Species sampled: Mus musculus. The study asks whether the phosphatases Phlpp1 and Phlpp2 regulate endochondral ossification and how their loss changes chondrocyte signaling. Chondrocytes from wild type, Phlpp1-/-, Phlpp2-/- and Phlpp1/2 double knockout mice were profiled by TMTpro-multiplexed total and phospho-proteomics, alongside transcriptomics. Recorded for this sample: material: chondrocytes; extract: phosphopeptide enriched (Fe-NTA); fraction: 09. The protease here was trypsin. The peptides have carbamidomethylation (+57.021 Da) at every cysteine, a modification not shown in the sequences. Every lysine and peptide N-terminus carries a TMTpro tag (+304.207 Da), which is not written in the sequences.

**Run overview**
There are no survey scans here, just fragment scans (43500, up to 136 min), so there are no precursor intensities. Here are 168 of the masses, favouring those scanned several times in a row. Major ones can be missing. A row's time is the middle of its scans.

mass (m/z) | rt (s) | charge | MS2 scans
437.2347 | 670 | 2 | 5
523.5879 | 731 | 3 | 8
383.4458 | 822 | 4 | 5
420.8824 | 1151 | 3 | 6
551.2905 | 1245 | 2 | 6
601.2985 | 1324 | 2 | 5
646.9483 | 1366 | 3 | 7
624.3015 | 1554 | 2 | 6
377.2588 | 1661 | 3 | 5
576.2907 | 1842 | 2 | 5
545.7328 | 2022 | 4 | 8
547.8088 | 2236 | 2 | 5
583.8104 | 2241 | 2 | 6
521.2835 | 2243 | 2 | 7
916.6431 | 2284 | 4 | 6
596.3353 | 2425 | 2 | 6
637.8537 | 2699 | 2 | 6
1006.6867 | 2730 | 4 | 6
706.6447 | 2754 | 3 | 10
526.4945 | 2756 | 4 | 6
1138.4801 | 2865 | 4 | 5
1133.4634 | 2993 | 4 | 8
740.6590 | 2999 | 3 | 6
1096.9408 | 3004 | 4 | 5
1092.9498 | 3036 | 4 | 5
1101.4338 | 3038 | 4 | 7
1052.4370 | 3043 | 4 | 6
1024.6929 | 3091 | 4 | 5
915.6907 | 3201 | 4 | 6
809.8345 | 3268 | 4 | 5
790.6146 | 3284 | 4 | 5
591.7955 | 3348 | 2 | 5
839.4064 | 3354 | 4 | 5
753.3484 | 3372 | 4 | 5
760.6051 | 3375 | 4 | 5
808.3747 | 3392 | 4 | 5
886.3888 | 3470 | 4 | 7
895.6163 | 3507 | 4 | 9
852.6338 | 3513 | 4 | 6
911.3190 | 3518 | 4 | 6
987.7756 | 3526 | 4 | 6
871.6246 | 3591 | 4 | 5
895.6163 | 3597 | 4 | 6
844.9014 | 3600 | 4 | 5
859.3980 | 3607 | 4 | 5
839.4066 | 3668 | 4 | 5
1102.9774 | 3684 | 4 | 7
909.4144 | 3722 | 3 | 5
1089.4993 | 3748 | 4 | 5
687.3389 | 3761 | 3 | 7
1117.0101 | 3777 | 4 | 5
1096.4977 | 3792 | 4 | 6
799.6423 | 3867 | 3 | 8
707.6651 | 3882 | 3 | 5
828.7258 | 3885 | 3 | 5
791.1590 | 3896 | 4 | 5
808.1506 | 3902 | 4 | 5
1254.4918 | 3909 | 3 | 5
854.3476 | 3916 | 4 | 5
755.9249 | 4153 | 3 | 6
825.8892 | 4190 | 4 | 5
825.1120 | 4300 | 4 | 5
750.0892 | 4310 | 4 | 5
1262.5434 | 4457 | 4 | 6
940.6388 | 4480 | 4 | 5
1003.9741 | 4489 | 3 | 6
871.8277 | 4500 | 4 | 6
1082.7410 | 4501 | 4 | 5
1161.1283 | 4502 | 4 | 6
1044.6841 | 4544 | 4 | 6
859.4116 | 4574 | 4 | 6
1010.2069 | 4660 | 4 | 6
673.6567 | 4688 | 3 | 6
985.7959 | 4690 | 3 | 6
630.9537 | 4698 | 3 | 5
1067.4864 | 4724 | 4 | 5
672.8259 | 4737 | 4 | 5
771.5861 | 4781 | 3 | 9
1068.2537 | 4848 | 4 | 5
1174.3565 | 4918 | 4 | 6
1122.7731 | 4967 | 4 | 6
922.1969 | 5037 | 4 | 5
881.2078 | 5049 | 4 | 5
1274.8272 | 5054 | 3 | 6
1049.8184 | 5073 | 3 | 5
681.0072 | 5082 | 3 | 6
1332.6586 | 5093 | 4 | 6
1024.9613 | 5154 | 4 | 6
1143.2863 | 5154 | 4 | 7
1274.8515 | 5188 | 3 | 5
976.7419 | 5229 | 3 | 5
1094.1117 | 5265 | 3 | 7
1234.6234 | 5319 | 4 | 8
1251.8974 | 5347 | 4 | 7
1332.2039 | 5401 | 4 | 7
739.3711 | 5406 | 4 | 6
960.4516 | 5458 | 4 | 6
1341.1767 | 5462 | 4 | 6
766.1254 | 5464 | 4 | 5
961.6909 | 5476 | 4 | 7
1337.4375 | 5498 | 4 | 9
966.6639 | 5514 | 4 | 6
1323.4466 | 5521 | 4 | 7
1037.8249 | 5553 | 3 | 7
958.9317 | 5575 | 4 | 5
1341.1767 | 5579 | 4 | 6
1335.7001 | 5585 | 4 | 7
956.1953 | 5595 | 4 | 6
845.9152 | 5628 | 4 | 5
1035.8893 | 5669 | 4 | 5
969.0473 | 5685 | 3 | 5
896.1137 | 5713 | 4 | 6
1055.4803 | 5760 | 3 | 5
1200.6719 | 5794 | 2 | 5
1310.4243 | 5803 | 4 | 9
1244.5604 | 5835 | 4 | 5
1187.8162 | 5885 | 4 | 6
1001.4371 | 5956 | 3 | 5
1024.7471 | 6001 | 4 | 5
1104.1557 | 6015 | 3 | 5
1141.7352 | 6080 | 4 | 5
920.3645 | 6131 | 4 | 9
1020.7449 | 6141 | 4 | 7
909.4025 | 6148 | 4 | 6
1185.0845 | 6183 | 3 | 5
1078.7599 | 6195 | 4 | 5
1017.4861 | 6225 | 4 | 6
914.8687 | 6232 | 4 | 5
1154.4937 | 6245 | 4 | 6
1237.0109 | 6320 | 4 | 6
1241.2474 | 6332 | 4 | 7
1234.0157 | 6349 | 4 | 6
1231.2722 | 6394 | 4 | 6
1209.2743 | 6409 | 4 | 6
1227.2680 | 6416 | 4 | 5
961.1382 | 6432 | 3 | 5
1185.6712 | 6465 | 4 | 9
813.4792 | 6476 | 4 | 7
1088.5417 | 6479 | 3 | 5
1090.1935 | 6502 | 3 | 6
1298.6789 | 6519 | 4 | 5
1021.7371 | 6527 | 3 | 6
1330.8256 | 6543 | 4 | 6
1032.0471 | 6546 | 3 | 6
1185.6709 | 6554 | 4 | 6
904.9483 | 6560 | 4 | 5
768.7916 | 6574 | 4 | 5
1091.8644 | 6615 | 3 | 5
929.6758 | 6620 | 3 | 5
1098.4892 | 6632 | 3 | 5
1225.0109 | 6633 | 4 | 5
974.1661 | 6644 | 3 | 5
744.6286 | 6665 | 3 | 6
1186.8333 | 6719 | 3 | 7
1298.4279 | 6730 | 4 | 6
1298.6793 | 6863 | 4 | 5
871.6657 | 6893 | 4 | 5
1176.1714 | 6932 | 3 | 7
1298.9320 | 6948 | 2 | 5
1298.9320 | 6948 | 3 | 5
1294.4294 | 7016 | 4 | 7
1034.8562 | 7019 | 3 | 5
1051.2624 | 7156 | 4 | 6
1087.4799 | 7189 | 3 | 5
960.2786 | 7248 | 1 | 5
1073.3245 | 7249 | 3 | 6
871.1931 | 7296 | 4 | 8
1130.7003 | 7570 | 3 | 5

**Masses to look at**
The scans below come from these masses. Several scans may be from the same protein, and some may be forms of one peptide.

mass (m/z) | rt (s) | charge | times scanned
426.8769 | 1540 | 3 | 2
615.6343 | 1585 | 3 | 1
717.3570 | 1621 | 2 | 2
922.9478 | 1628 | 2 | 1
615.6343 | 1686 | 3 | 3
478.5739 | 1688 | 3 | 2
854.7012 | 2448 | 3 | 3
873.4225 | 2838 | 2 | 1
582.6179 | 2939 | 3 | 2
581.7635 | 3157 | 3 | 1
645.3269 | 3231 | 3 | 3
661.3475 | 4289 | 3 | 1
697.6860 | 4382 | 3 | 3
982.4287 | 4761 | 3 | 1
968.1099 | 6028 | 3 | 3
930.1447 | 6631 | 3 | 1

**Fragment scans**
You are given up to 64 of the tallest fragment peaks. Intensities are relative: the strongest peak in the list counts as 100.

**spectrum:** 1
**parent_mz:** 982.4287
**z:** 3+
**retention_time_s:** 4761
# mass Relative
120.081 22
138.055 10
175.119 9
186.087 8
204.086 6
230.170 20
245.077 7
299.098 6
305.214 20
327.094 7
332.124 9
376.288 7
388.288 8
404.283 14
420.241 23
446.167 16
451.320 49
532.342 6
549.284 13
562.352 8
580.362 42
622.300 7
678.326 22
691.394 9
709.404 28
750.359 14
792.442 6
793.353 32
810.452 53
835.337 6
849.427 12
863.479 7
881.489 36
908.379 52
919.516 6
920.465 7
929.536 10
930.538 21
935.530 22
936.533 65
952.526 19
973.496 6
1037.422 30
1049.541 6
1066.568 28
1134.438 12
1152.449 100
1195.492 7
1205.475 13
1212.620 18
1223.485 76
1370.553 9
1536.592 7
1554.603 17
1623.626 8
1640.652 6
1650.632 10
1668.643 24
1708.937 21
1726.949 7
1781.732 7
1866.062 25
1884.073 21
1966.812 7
Fragment matches: 451.320 y_1+ | 580.362 y_2+ | 709.404 y_3+ | 810.452 y_4+ | 881.489 y_5+ | 952.526 y_6+ | 1066.568 y_7+ | 420.241 b_1+ | 549.284 b_2+ | 678.326 b_3+ | 793.353 b_4+ | 908.379 b_5+ | 1037.422 b_6+ | 1152.449 b_7+ | 1223.485 b_8+ | 1370.553 b_9+ | 562.352 y_2-H2O+ | 691.394 y_3-H2O+ | 792.442 y_4-H2O+ | 863.479 y_5-H2O+ | 1049.541 y_7-NH3+ | 1134.438 b_7-H2O+ | 1205.475 b_8-H2O+ | 1554.603 b_11-H3PO4+ | 1668.643 b_12-H3PO4+ | 1781.732 b_13-H3PO4+ | 1966.812 b_15-H3PO4+ | 1195.492 a_8+ | 186.087 int NA | 245.077 int ED | 120.081 imm(F) | 305.214 whole tag
Candidate: DEEDDEDAFS[Phospho]DNINAATEEK
Conf.: high
Competing matches: none

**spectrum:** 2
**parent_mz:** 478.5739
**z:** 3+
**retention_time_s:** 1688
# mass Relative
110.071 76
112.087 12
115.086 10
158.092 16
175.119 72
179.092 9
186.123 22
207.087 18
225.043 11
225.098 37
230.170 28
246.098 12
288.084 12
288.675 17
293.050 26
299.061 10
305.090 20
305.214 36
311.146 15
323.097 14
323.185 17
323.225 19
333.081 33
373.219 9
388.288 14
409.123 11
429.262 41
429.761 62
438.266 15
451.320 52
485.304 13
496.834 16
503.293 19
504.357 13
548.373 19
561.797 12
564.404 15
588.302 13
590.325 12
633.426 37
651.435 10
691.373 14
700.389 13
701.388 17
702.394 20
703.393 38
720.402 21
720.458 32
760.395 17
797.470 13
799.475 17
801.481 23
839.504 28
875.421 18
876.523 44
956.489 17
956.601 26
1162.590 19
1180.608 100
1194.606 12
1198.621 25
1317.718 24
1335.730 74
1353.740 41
Fragment matches: 175.119 y_1+ | 503.293 y_4+ | 590.325 y_5+ | 691.373 y_6+ | 288.675 b_2++ | 158.092 y_1-NH3+ | 760.395 y_7-H3PO4+ | 875.421 y_8-H3PO4+ | 323.185 b_3-H3PO4++ | 112.087 imm(R-NH3) | 305.214 whole tag
Candidate: RDS[Phospho]TSSLQR
Conf.: fairly high
Competing matches: none

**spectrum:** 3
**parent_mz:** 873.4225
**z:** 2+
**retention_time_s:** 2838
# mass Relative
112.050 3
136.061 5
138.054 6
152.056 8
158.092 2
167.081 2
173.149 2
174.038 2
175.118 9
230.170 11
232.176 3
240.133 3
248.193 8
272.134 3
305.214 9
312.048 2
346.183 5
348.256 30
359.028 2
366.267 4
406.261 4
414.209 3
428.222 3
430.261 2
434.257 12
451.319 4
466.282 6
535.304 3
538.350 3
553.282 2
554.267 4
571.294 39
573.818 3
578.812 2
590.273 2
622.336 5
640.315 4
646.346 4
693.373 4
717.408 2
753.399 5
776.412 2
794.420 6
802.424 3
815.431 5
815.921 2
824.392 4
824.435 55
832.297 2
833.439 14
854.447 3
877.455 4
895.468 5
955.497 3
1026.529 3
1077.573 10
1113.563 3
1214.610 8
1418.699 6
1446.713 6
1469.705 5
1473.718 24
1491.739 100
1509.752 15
Fragment matches: 175.118 y_1+ | 346.183 y_3+ | 571.294 y_6+ | 434.257 b_1+ | 535.304 b_2+ | 622.336 b_3+ | 693.373 b_4+ | 794.420 b_5+ | 895.468 b_6+ | 158.092 y_1-NH3+ | 272.134 y_2-NH3+ | 554.267 y_6-NH3+ | 640.315 y_7-H3PO4+ | 753.399 y_8-H3PO4+ | 854.447 y_9-H3PO4+ | 955.497 y_10-H3PO4+ | 1026.529 y_11-H3PO4+ | 1113.563 y_12-H3PO4+ | 1214.610 y_13-H3PO4+ | 776.412 b_5-H2O+ | 877.455 b_6-H2O+ | 1077.573 b_8-H3PO4+ | 406.261 a_1+ | 824.435 p-H3PO4++ | 305.214 whole tag
Candidate: ETSATTLS[Phospho]PGAGNR
Conf.: high
Competing matches: none

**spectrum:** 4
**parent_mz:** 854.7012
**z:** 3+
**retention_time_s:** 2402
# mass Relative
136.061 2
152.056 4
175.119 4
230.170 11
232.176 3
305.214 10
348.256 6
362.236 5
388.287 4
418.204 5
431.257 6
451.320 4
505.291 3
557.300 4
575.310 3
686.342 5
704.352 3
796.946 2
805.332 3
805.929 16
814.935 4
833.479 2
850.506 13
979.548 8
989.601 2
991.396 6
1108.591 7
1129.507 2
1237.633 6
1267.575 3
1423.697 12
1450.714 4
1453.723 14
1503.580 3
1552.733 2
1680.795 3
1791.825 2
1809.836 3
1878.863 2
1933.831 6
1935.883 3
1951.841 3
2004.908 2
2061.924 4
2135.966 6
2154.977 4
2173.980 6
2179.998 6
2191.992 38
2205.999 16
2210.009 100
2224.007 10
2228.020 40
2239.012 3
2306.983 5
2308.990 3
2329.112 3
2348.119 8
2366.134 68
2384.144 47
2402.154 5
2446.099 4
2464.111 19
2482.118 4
Fragment matches: 451.320 y_1+ | 850.506 y_5+ | 979.548 y_6+ | 1108.591 y_7+ | 1237.633 y_8+ | 1423.697 y_10+ | 1552.733 y_11+ | 1680.795 y_12+ | 1809.836 y_13+ | 362.236 b_1+ | 833.479 y_5-NH3+ | 1791.825 y_13-H2O+ | 1878.863 y_14-H3PO4+ | 1935.883 y_15-H3PO4+ | 431.257 b_2-H3PO4+ | 305.214 whole tag
Candidate: GS[Phospho]GS[Phospho]EQEGEEEEGGERK
Conf.: fairly high
Competing matches: none

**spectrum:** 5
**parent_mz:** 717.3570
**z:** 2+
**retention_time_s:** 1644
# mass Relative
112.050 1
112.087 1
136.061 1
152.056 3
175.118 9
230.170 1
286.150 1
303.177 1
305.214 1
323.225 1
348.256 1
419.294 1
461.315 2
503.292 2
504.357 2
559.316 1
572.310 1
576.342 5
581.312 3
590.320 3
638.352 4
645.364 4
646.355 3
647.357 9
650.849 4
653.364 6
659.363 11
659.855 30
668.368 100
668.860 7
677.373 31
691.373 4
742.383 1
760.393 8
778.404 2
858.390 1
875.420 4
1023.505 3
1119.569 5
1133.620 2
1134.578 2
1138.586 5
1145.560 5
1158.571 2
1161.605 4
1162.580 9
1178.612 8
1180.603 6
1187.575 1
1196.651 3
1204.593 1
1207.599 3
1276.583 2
Same neutral mass as scan 2, in a different charge state. Recurring here: that scan's y_1+, y_4+, y_5+ and y_6+.
Fragment matches: 175.118 y_1+ | 303.177 y_2+ | 503.292 y_4+ | 590.320 y_5+ | 691.373 y_6+ | 461.315 b_1+ | 576.342 b_2+ | 286.150 y_2-NH3+ | 572.310 y_5-H2O+ | 760.393 y_7-H3PO4+ | 875.420 y_8-H3PO4+ | 559.316 b_2-NH3+ | 645.364 b_3-H3PO4+ | 581.312 b_8-H3PO4++ | 668.368 p-H3PO4++ | 112.087 imm(R-NH3) | 305.214 whole tag
Candidate: RDS[Phospho]TSSLQR
Conf.: fairly high
Competing matches: none

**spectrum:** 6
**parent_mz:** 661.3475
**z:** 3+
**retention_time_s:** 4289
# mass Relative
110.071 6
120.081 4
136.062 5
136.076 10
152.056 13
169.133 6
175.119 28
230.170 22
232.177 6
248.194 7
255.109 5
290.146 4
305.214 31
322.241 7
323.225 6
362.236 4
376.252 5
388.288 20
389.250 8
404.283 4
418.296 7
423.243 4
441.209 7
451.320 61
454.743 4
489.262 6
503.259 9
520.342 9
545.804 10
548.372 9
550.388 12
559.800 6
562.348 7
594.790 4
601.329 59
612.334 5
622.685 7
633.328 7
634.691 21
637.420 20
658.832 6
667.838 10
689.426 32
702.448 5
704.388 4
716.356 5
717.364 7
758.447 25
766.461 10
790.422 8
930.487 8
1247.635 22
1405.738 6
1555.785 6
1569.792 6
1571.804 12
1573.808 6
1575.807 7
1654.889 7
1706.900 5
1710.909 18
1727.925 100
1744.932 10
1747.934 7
Fragment matches: 451.320 y_1+ | 550.388 y_2+ | 637.420 y_3+ | 766.461 y_4+ | 689.426 b_3+ | 758.447 b_4-H3PO4+ | 423.243 b_5-H3PO4++ | 503.259 b_6-H3PO4++ | 559.800 b_7-H3PO4++ | 1247.635 b_8-H3PO4+ | 667.838 b_9-H3PO4++ | 305.214 whole tag
Candidate: RLDS[Phospho]SCLESVK
Conf.: low
Competing matches: RLDSS[Phospho]CLESVK, low

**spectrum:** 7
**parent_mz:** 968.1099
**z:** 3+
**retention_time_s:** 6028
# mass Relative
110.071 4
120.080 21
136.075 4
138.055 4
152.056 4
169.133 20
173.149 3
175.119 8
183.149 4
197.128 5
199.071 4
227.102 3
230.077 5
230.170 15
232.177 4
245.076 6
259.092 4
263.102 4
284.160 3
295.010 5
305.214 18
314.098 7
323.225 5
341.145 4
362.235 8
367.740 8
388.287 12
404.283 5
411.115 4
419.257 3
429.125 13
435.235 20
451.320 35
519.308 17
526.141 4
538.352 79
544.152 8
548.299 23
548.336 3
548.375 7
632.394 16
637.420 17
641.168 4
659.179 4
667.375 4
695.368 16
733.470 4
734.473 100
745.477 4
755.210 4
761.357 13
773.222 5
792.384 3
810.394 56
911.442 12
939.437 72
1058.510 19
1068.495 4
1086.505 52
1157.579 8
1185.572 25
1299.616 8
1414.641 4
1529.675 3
Fragment matches: 451.320 y_1+ | 538.352 y_2+ | 637.420 y_3+ | 734.473 y_4+ | 367.740 y_4++ | 362.235 b_1+ | 419.257 b_2+ | 548.299 b_3+ | 695.368 b_4+ | 810.394 b_5+ | 939.437 b_6+ | 1086.505 b_7+ | 1185.572 b_8+ | 1299.616 b_9+ | 1414.641 b_10+ | 1529.675 b_11+ | 792.384 b_5-H2O+ | 1068.495 b_7-H2O+ | 667.375 a_4+ | 911.442 a_6+ | 1058.510 a_7+ | 1157.579 a_8+ | 169.133 int PV-CO | 197.128 int PV | 230.077 int ND | 245.076 int DE | 263.102 int FD | 284.160 int PVS | 120.080 imm(F) | 305.214 whole tag
Candidate: GGEFDEFVNDDT[Phospho]DDDLPVSK
Conf.: high
Competing matches: none

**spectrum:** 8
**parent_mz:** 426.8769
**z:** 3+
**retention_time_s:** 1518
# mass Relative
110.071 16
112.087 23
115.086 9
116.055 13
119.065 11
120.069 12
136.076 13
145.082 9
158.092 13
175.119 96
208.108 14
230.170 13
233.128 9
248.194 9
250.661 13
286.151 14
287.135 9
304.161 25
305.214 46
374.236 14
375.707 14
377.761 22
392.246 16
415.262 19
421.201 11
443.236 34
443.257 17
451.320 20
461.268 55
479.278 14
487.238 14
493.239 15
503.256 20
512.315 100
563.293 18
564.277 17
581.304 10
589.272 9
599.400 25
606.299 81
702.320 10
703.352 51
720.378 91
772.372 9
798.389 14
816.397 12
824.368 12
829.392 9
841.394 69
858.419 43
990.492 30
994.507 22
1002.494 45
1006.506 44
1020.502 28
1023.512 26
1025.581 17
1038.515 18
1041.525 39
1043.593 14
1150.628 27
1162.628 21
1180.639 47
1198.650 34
Fragment matches: 175.119 y_1+ | 304.161 y_2+ | 720.378 y_5+ | 392.246 b_1+ | 158.092 y_1-NH3+ | 286.151 y_2-H2O+ | 287.135 y_2-NH3+ | 443.236 y_3-NH3+ | 606.299 y_4-NH3+ | 703.352 y_5-NH3+ | 461.268 b_2-H3PO4+ | 421.201 p-NH3+++ | 112.087 imm(R-NH3) | 136.076 imm(Y) | 305.214 whole tag
Candidate: SS[Phospho]PYRER
Conf.: high
Competing matches: none

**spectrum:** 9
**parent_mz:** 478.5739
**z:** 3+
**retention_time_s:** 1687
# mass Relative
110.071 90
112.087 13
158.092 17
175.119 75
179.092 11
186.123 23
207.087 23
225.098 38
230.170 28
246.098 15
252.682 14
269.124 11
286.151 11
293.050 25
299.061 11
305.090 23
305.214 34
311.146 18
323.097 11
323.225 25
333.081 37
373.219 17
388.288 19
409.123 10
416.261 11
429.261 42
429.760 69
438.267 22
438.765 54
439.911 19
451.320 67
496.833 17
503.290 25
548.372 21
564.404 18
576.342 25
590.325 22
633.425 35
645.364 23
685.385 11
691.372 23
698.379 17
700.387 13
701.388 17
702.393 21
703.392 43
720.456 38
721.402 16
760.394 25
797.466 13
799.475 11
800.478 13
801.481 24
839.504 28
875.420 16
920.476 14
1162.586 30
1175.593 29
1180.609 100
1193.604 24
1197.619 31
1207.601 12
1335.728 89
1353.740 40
The same precursor as scan 2 and at about the same time. The peaks in common include scan 2's y_1+, y_4+, y_5+ and y_6+.
Fragment matches: 175.119 y_1+ | 416.261 y_3+ | 503.290 y_4+ | 590.325 y_5+ | 691.372 y_6+ | 576.342 b_2+ | 158.092 y_1-NH3+ | 286.151 y_2-NH3+ | 760.394 y_7-H3PO4+ | 875.420 y_8-H3PO4+ | 645.364 b_3-H3PO4+ | 920.476 b_6-H3PO4+ | 112.087 imm(R-NH3) | 305.214 whole tag
Candidate: RDS[Phospho]TSSLQR
Conf.: fairly high
Competing matches: none

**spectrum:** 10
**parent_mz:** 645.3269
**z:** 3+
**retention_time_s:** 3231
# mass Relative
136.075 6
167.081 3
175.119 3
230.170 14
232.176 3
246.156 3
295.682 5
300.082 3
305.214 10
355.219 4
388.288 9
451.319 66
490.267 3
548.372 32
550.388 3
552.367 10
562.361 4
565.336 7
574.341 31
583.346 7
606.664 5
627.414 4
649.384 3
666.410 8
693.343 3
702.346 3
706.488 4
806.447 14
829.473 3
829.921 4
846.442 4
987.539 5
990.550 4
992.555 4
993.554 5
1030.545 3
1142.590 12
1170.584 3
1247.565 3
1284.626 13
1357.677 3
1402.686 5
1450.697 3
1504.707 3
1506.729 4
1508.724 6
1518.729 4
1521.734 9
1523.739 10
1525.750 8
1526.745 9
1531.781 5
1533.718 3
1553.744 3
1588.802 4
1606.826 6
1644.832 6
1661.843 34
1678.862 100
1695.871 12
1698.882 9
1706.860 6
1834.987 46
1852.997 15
Fragment matches: 451.319 y_1+ | 552.367 y_2+ | 666.410 y_3+ | 829.473 y_4+ | 1030.545 y_7+ | 295.682 b_2++ | 649.384 y_3-NH3+ | 806.447 b_4-H3PO4+ | 1170.584 b_8-H3PO4+ | 1284.626 b_9-H3PO4+ | 693.343 b_10-H3PO4++ | 562.361 a_2+ | 136.075 imm(Y) | 305.214 whole tag
Candidate: REFS[Phospho]GGSYNTK
Conf.: fairly high
Competing matches: REFSGGS[Phospho]YNTK, very low

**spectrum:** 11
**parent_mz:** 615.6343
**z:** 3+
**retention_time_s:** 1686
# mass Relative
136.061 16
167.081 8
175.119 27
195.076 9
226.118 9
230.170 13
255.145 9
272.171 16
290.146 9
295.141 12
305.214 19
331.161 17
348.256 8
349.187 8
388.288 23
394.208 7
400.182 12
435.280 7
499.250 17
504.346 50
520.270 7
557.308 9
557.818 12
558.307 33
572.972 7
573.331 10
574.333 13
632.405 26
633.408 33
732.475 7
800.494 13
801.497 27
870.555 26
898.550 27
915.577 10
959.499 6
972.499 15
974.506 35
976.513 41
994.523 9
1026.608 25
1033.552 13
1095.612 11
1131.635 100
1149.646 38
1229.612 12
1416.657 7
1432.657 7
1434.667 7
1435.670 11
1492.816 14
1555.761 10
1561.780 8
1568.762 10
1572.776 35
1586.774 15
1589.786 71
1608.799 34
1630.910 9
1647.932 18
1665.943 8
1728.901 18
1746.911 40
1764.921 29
Fragment matches: 175.119 y_1+ | 290.146 y_2+ | 1555.761 b_9+ | 1572.776 b_10-H3PO4+ | 305.214 whole tag
Candidate: KSSSSS[Phospho]SSEDR
Conf.: very low
Competing matches: KSSSS[Phospho]SSSEDR, very low; KSSSSSS[Phospho]SEDR, very low; KSSS[Phospho]SSSSEDR, very low

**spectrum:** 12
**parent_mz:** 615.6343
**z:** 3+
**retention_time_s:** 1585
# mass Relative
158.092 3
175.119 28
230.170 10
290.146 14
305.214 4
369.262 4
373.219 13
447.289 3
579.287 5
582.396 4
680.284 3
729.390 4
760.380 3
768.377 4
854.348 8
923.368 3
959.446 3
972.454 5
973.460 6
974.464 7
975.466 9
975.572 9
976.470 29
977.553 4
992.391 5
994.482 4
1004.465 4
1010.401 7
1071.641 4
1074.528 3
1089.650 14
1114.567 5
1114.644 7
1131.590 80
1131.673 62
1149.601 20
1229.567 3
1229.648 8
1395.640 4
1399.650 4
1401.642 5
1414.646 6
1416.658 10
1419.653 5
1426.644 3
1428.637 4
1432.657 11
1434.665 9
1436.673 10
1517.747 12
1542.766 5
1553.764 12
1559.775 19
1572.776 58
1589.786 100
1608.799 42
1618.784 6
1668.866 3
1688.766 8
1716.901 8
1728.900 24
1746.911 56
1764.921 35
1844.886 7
Fragment matches: 175.119 y_1+ | 290.146 y_2+ | 680.284 y_6+ | 854.348 y_8+ | 369.262 b_1++ | 158.092 y_1-NH3+ | 923.368 y_9-H3PO4+ | 1010.401 y_10-H3PO4+ | 447.289 b_3-H3PO4++ | 729.390 b_9-H3PO4++ | 1844.886 p+ | 305.214 whole tag
Candidate: KSS[Phospho]SSSSSEDR
Conf.: medium
Competing matches: KS[Phospho]SSSSSSEDR, very low

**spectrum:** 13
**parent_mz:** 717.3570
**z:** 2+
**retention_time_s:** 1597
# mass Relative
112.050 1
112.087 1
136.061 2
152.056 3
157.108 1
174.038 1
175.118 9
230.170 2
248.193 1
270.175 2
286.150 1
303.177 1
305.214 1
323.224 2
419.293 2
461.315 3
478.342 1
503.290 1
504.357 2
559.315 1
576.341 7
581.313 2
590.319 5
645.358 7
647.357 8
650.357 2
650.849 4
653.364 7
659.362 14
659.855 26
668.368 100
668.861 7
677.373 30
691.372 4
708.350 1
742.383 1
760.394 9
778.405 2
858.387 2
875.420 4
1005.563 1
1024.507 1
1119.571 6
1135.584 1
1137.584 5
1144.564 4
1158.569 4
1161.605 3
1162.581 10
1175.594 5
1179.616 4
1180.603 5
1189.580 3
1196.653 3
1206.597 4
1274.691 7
The same precursor as scan 5. The peaks in common include scan 5's b_1+, b_2+, y_1+, y_2+, y_4+, y_5+ and y_6+.
Fragment matches: 175.118 y_1+ | 303.177 y_2+ | 503.290 y_4+ | 590.319 y_5+ | 691.372 y_6+ | 461.315 b_1+ | 576.341 b_2+ | 157.108 y_1-H2O+ | 286.150 y_2-NH3+ | 760.394 y_7-H3PO4+ | 875.420 y_8-H3PO4+ | 559.315 b_2-NH3+ | 645.358 b_3-H3PO4+ | 581.313 b_8-H3PO4++ | 668.368 p-H3PO4++ | 708.350 p-H2O++ | 112.087 imm(R-NH3) | 305.214 whole tag
Candidate: RDS[Phospho]TSSLQR
Conf.: high
Competing matches: none

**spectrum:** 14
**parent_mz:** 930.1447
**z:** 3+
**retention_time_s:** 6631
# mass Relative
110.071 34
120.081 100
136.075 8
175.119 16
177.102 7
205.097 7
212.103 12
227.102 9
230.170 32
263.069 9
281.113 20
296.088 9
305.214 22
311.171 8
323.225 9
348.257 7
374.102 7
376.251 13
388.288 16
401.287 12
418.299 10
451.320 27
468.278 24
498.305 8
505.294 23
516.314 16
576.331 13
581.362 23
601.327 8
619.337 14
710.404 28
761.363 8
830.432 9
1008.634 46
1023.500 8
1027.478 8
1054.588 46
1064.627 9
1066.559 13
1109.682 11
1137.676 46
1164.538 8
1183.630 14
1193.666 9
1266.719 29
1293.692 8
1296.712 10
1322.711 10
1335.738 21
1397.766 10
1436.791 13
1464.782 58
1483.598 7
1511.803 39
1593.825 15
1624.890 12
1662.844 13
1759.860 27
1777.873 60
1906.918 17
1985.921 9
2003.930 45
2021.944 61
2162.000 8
Fragment matches: 175.119 y_1+ | 401.287 y_3+ | 516.314 y_4+ | 1054.588 y_9+ | 1183.630 y_10+ | 1296.712 y_11+ | 1397.766 y_12+ | 1511.803 y_13+ | 1624.890 y_14+ | 1027.478 b_7+ | 1164.538 b_8+ | 498.305 y_4-H2O+ | 619.337 b_4-H3PO4+ | 830.432 b_6-H3PO4+ | 1066.559 b_8-H3PO4+ | 1293.692 b_10-H3PO4+ | 311.171 int PNV | 110.071 imm(H) | 305.214 whole tag
Candidate: SSS[Phospho]APNVHINTIEPVNIDDLIR
Conf.: low
Competing matches: SS[Phospho]SAPNVHINTIEPVNIDDLIR, very low; S[Phospho]SSAPNVHINTIEPVNIDDLIR, very low

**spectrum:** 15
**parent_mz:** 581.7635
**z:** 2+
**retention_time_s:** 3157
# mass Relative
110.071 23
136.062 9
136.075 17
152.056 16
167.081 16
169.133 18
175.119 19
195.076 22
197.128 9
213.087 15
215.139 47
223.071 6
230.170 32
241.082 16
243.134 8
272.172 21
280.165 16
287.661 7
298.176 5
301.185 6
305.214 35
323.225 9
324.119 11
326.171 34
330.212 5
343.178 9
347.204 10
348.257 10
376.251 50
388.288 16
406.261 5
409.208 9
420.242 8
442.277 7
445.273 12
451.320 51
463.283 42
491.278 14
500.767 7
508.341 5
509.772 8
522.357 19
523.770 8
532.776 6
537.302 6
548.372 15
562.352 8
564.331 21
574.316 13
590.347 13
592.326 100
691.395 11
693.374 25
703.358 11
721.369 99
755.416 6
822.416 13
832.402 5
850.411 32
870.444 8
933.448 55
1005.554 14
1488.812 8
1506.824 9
Fragment matches: 376.251 b_1+ | 463.283 b_2+ | 592.326 b_3+ | 721.369 b_4+ | 850.411 b_5+ | 215.139 y_2-H3PO4+ | 445.273 b_2-H2O+ | 574.316 b_3-H2O+ | 703.358 b_4-H2O+ | 832.402 b_5-H2O+ | 933.448 b_6-H3PO4+ | 348.257 a_1+ | 564.331 a_3+ | 693.374 a_4+ | 822.416 a_5+ | 532.776 p-H3PO4++ | 305.214 whole tag
Candidate: ASEEET[Phospho]I
Conf.: high
Competing matches: none

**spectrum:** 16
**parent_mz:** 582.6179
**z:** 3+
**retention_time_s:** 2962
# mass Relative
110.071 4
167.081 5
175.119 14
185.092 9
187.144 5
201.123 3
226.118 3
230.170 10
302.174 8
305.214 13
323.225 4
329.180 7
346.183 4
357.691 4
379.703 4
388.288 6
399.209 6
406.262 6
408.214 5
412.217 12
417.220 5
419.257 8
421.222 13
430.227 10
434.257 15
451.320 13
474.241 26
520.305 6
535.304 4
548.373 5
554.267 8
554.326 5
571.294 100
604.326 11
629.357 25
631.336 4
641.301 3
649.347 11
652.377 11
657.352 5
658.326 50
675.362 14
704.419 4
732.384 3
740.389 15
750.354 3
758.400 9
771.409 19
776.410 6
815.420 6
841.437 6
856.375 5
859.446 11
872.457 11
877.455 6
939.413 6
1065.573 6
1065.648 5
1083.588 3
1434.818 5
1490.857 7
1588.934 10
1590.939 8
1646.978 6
The same neutral mass as scan 3, in a different charge state, but 2 min later. A modification may sit on another residue here, which would move the fragments between the two sites. The peaks in common include scan 3's b_1+, b_2+, y_1+, y_3+ and y_6+.
Fragment matches: 175.119 y_1+ | 346.183 y_3+ | 417.220 y_4+ | 474.241 y_5+ | 571.294 y_6+ | 658.326 y_7+ | 771.409 y_8+ | 872.457 y_9+ | 434.257 b_1+ | 535.304 b_2+ | 399.209 y_4-H2O+ | 554.267 y_6-NH3+ | 641.301 y_7-NH3+ | 604.326 b_3-H3PO4+ | 675.362 b_4-H3PO4+ | 776.410 b_5-H3PO4+ | 856.375 b_5-H2O+ | 877.455 b_6-H3PO4+ | 406.262 a_1+ | 167.081 int SP-H2O | 185.092 int SP | 201.123 int LS | 226.118 int PGA | 305.214 whole tag
Candidate: ETS[Phospho]ATTLSPGAGNR
Conf.: fairly high
Competing matches: none

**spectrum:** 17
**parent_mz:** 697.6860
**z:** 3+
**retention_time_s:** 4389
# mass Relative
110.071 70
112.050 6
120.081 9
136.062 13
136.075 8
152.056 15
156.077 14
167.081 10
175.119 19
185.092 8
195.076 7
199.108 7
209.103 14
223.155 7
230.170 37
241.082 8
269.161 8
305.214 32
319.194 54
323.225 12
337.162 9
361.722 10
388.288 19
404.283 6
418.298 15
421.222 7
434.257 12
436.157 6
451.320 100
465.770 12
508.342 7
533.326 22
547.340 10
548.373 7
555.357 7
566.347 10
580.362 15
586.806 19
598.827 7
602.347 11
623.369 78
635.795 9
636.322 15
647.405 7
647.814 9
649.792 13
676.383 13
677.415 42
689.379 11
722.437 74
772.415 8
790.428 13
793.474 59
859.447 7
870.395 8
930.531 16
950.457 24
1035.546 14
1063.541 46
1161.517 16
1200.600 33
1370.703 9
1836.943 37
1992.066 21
Fragment matches: 451.320 y_1+ | 566.347 y_2+ | 623.369 y_3+ | 722.437 y_4+ | 361.722 y_4++ | 793.474 y_5+ | 930.531 y_6+ | 465.770 y_6++ | 418.298 b_1+ | 533.326 b_2+ | 1161.517 b_7+ | 649.792 b_8++ | 602.347 b_3-H3PO4+ | 689.379 b_4-H3PO4+ | 790.428 b_5-H3PO4+ | 870.395 b_5-H2O+ | 950.457 b_6-H3PO4+ | 1063.541 b_7-H3PO4+ | 1200.600 b_8-H3PO4+ | 636.322 b_9-H3PO4++ | 1370.703 b_10-H3PO4+ | 209.103 int HA | 110.071 imm(H) | 305.214 whole tag
Candidate: LDS[Phospho]STCLHAVGDK
Conf.: medium
Competing matches: LDSS[Phospho]TCLHAVGDK, very low; LDSST[Phospho]CLHAVGDK, very low

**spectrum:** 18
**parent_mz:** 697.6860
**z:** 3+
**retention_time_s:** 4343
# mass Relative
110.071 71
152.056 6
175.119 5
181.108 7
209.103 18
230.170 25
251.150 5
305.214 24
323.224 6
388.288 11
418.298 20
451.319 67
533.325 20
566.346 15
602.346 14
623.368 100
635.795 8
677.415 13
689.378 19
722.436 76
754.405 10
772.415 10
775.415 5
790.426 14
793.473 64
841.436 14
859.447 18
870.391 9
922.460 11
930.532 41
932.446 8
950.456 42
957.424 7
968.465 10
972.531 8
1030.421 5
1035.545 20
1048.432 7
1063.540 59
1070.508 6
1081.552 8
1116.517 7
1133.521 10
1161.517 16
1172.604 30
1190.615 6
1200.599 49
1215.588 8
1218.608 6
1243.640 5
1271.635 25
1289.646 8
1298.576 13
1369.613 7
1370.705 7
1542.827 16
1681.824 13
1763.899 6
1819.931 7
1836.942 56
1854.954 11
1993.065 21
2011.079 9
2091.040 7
Fragment matches: 451.319 y_1+ | 566.346 y_2+ | 623.368 y_3+ | 722.436 y_4+ | 793.473 y_5+ | 930.532 y_6+ | 418.298 b_1+ | 533.325 b_2+ | 1048.432 b_6+ | 1161.517 b_7+ | 1298.576 b_8+ | 1369.613 b_9+ | 602.346 b_3-H3PO4+ | 689.378 b_4-H3PO4+ | 790.426 b_5-H3PO4+ | 870.391 b_5-H2O+ | 950.456 b_6-H3PO4+ | 1030.421 b_6-H2O+ | 1063.540 b_7-H3PO4+ | 1200.599 b_8-H3PO4+ | 1271.635 b_9-H3PO4+ | 1370.705 b_10-H3PO4+ | 1133.521 a_7+ | 2091.040 p+ | 181.108 int HA-CO | 209.103 int HA | 251.150 int LH | 110.071 imm(H) | 305.214 whole tag
Candidate: LDS[Phospho]STCLHAVGDK
Conf.: fairly high
Competing matches: LDSS[Phospho]TCLHAVGDK, very low

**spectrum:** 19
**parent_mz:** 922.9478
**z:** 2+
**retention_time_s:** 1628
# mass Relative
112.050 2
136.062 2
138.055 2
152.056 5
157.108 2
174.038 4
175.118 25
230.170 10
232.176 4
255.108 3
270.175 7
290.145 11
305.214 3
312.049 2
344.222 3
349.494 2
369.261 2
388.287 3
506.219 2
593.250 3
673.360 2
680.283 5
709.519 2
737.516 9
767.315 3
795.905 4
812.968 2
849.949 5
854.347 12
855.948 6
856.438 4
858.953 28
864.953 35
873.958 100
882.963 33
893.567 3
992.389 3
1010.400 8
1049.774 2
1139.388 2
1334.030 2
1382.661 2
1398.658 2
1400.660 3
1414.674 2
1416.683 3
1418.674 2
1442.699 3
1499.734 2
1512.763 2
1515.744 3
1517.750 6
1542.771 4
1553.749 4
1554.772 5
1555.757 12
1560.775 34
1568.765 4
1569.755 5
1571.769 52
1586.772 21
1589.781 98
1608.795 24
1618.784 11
Fragment matches: 175.118 y_1+ | 290.145 y_2+ | 506.219 y_4+ | 593.250 y_5+ | 680.283 y_6+ | 767.315 y_7+ | 854.347 y_8+ | 737.516 b_1+ | 1555.757 b_9+ | 157.108 y_1-H2O+ | 1010.400 y_10-H3PO4+ | 893.567 b_3-H3PO4+ | 709.519 a_1+ | 873.958 p-H3PO4++ | 305.214 whole tag
Candidate: KSS[Phospho]SSSSSEDR
Conf.: low
Competing matches: KS[Phospho]SSSSSSEDR, very low

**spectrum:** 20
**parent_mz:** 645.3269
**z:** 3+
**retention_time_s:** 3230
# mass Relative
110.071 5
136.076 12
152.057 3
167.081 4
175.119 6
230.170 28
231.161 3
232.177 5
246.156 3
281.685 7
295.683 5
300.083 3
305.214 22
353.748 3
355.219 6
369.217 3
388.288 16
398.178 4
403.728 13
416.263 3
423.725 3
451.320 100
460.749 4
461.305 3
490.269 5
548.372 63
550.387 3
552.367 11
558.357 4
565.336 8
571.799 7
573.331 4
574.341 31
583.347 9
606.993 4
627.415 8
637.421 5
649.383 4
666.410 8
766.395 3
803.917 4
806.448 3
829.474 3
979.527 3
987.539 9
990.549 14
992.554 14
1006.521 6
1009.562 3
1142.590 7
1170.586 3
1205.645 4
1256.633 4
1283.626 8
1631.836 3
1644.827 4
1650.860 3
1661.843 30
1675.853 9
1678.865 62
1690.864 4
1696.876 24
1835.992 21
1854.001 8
The same precursor as scan 10 and at about the same time. Recurring here: that scan's b_2++, y_1+, y_2+, y_3+ and y_4+.
Fragment matches: 451.320 y_1+ | 552.367 y_2+ | 666.410 y_3+ | 829.474 y_4+ | 231.161 b_1++ | 295.683 b_2++ | 369.217 b_3++ | 649.383 y_3-NH3+ | 573.331 b_2-NH3+ | 806.448 b_4-H3PO4+ | 403.728 b_4-H3PO4++ | 460.749 b_6-H3PO4++ | 1170.586 b_8-H3PO4+ | 136.076 imm(Y) | 305.214 whole tag
Candidate: REFS[Phospho]GGSYNTK
Conf.: high
Competing matches: none

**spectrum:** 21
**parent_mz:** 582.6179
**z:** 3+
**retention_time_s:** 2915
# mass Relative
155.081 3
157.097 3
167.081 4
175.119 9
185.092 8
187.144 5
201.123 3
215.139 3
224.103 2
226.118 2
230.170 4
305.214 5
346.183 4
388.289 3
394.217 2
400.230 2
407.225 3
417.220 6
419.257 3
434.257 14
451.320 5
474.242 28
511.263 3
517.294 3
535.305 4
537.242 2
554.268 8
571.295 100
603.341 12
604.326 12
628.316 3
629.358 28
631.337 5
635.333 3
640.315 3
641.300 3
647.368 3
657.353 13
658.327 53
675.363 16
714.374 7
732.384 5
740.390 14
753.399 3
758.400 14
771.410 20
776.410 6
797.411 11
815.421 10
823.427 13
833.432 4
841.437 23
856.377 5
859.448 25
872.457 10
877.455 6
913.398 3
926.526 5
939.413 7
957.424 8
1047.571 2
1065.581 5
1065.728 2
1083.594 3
Same precursor as scan 16. Recurring here: scan 16's y_1+, y_3+, y_4+, y_5+, y_6+, y_7+, y_8+ and y_9+.
Fragment matches: 175.119 y_1+ | 346.183 y_3+ | 417.220 y_4+ | 474.242 y_5+ | 571.295 y_6+ | 658.327 y_7+ | 771.410 y_8+ | 872.457 y_9+ | 434.257 b_1+ | 535.305 b_2+ | 554.268 y_6-NH3+ | 640.315 y_7-H2O+ | 641.300 y_7-NH3+ | 753.399 y_8-H2O+ | 517.294 b_2-H2O+ | 604.326 b_3-H3PO4+ | 675.363 b_4-H3PO4+ | 776.410 b_5-H3PO4+ | 856.377 b_5-H2O+ | 877.455 b_6-H3PO4+ | 957.424 b_6-H2O+ | 155.081 int PG | 157.097 int SP-CO | 167.081 int SP-H2O | 185.092 int SP | 187.144 int TL-CO | 201.123 int LS | 215.139 int TL | 226.118 int PGA | 305.214 whole tag
Candidate: ETS[Phospho]ATTLSPGAGNR
Conf.: fairly high
Competing matches: none

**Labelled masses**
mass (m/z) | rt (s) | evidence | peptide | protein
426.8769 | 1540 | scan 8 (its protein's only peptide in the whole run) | SS[Phospho]PYRER | Setd2 (rests on one peptide)
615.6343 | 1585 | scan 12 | KSS[Phospho]SSSSSEDR (site uncertain) | Braf
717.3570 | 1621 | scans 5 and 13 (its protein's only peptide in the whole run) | RDS[Phospho]TSSLQR | Rhbdf1 (rests on one peptide)
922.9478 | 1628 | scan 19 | KSS[Phospho]SSSSSEDR (site uncertain) | Braf
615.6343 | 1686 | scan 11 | KSSSSS[Phospho]SSEDR (only a guess) | Braf, if the peptide is right
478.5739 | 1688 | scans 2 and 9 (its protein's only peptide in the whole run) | RDS[Phospho]TSSLQR | Rhbdf1 (rests on one peptide)
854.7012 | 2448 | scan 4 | GS[Phospho]GS[Phospho]EQEGEEEEGGERK | Ctr9
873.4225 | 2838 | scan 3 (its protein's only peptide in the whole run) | ETSATTLS[Phospho]PGAGNR | Tex264 (rests on one peptide)
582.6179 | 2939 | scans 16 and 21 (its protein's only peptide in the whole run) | ETS[Phospho]ATTLSPGAGNR | Tex264 (rests on one peptide)
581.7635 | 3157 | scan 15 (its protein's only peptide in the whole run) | ASEEET[Phospho]I | Cnnm4 (rests on one peptide)
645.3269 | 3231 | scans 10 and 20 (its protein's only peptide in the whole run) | REFS[Phospho]GGSYNTK | Cdc42bpa (rests on one peptide)
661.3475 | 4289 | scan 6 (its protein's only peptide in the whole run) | RLDS[Phospho]SCLESVK (site uncertain) | Dtl (rests on one peptide)
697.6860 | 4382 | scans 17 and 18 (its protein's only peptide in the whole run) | LDS[Phospho]STCLHAVGDK (site uncertain) | Gfpt2 (rests on one peptide)
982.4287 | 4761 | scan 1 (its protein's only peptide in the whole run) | DEEDDEDAFS[Phospho]DNINAATEEK | Slc7a2 (rests on one peptide)
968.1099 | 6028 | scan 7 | GGEFDEFVNDDT[Phospho]DDDLPVSK | Ctr9
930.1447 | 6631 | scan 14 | SSS[Phospho]APNVHINTIEPVNIDDLIR (site uncertain) | Braf

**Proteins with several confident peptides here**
- Scans 4 and 7: 2 peptides of RNA polymerase-associated protein CTR9 homolog (Ctr9, Q62018). These scans cover residues 914-933 and 940-956 of its 1173 residues.
- Scans 12, 14 and 19: 2 peptides of Serine/threonine-protein kinase B-raf (Braf, P28028). These scans cover residues 346-367 and 410-420 of its 751 residues. Scan 11 may belong here too.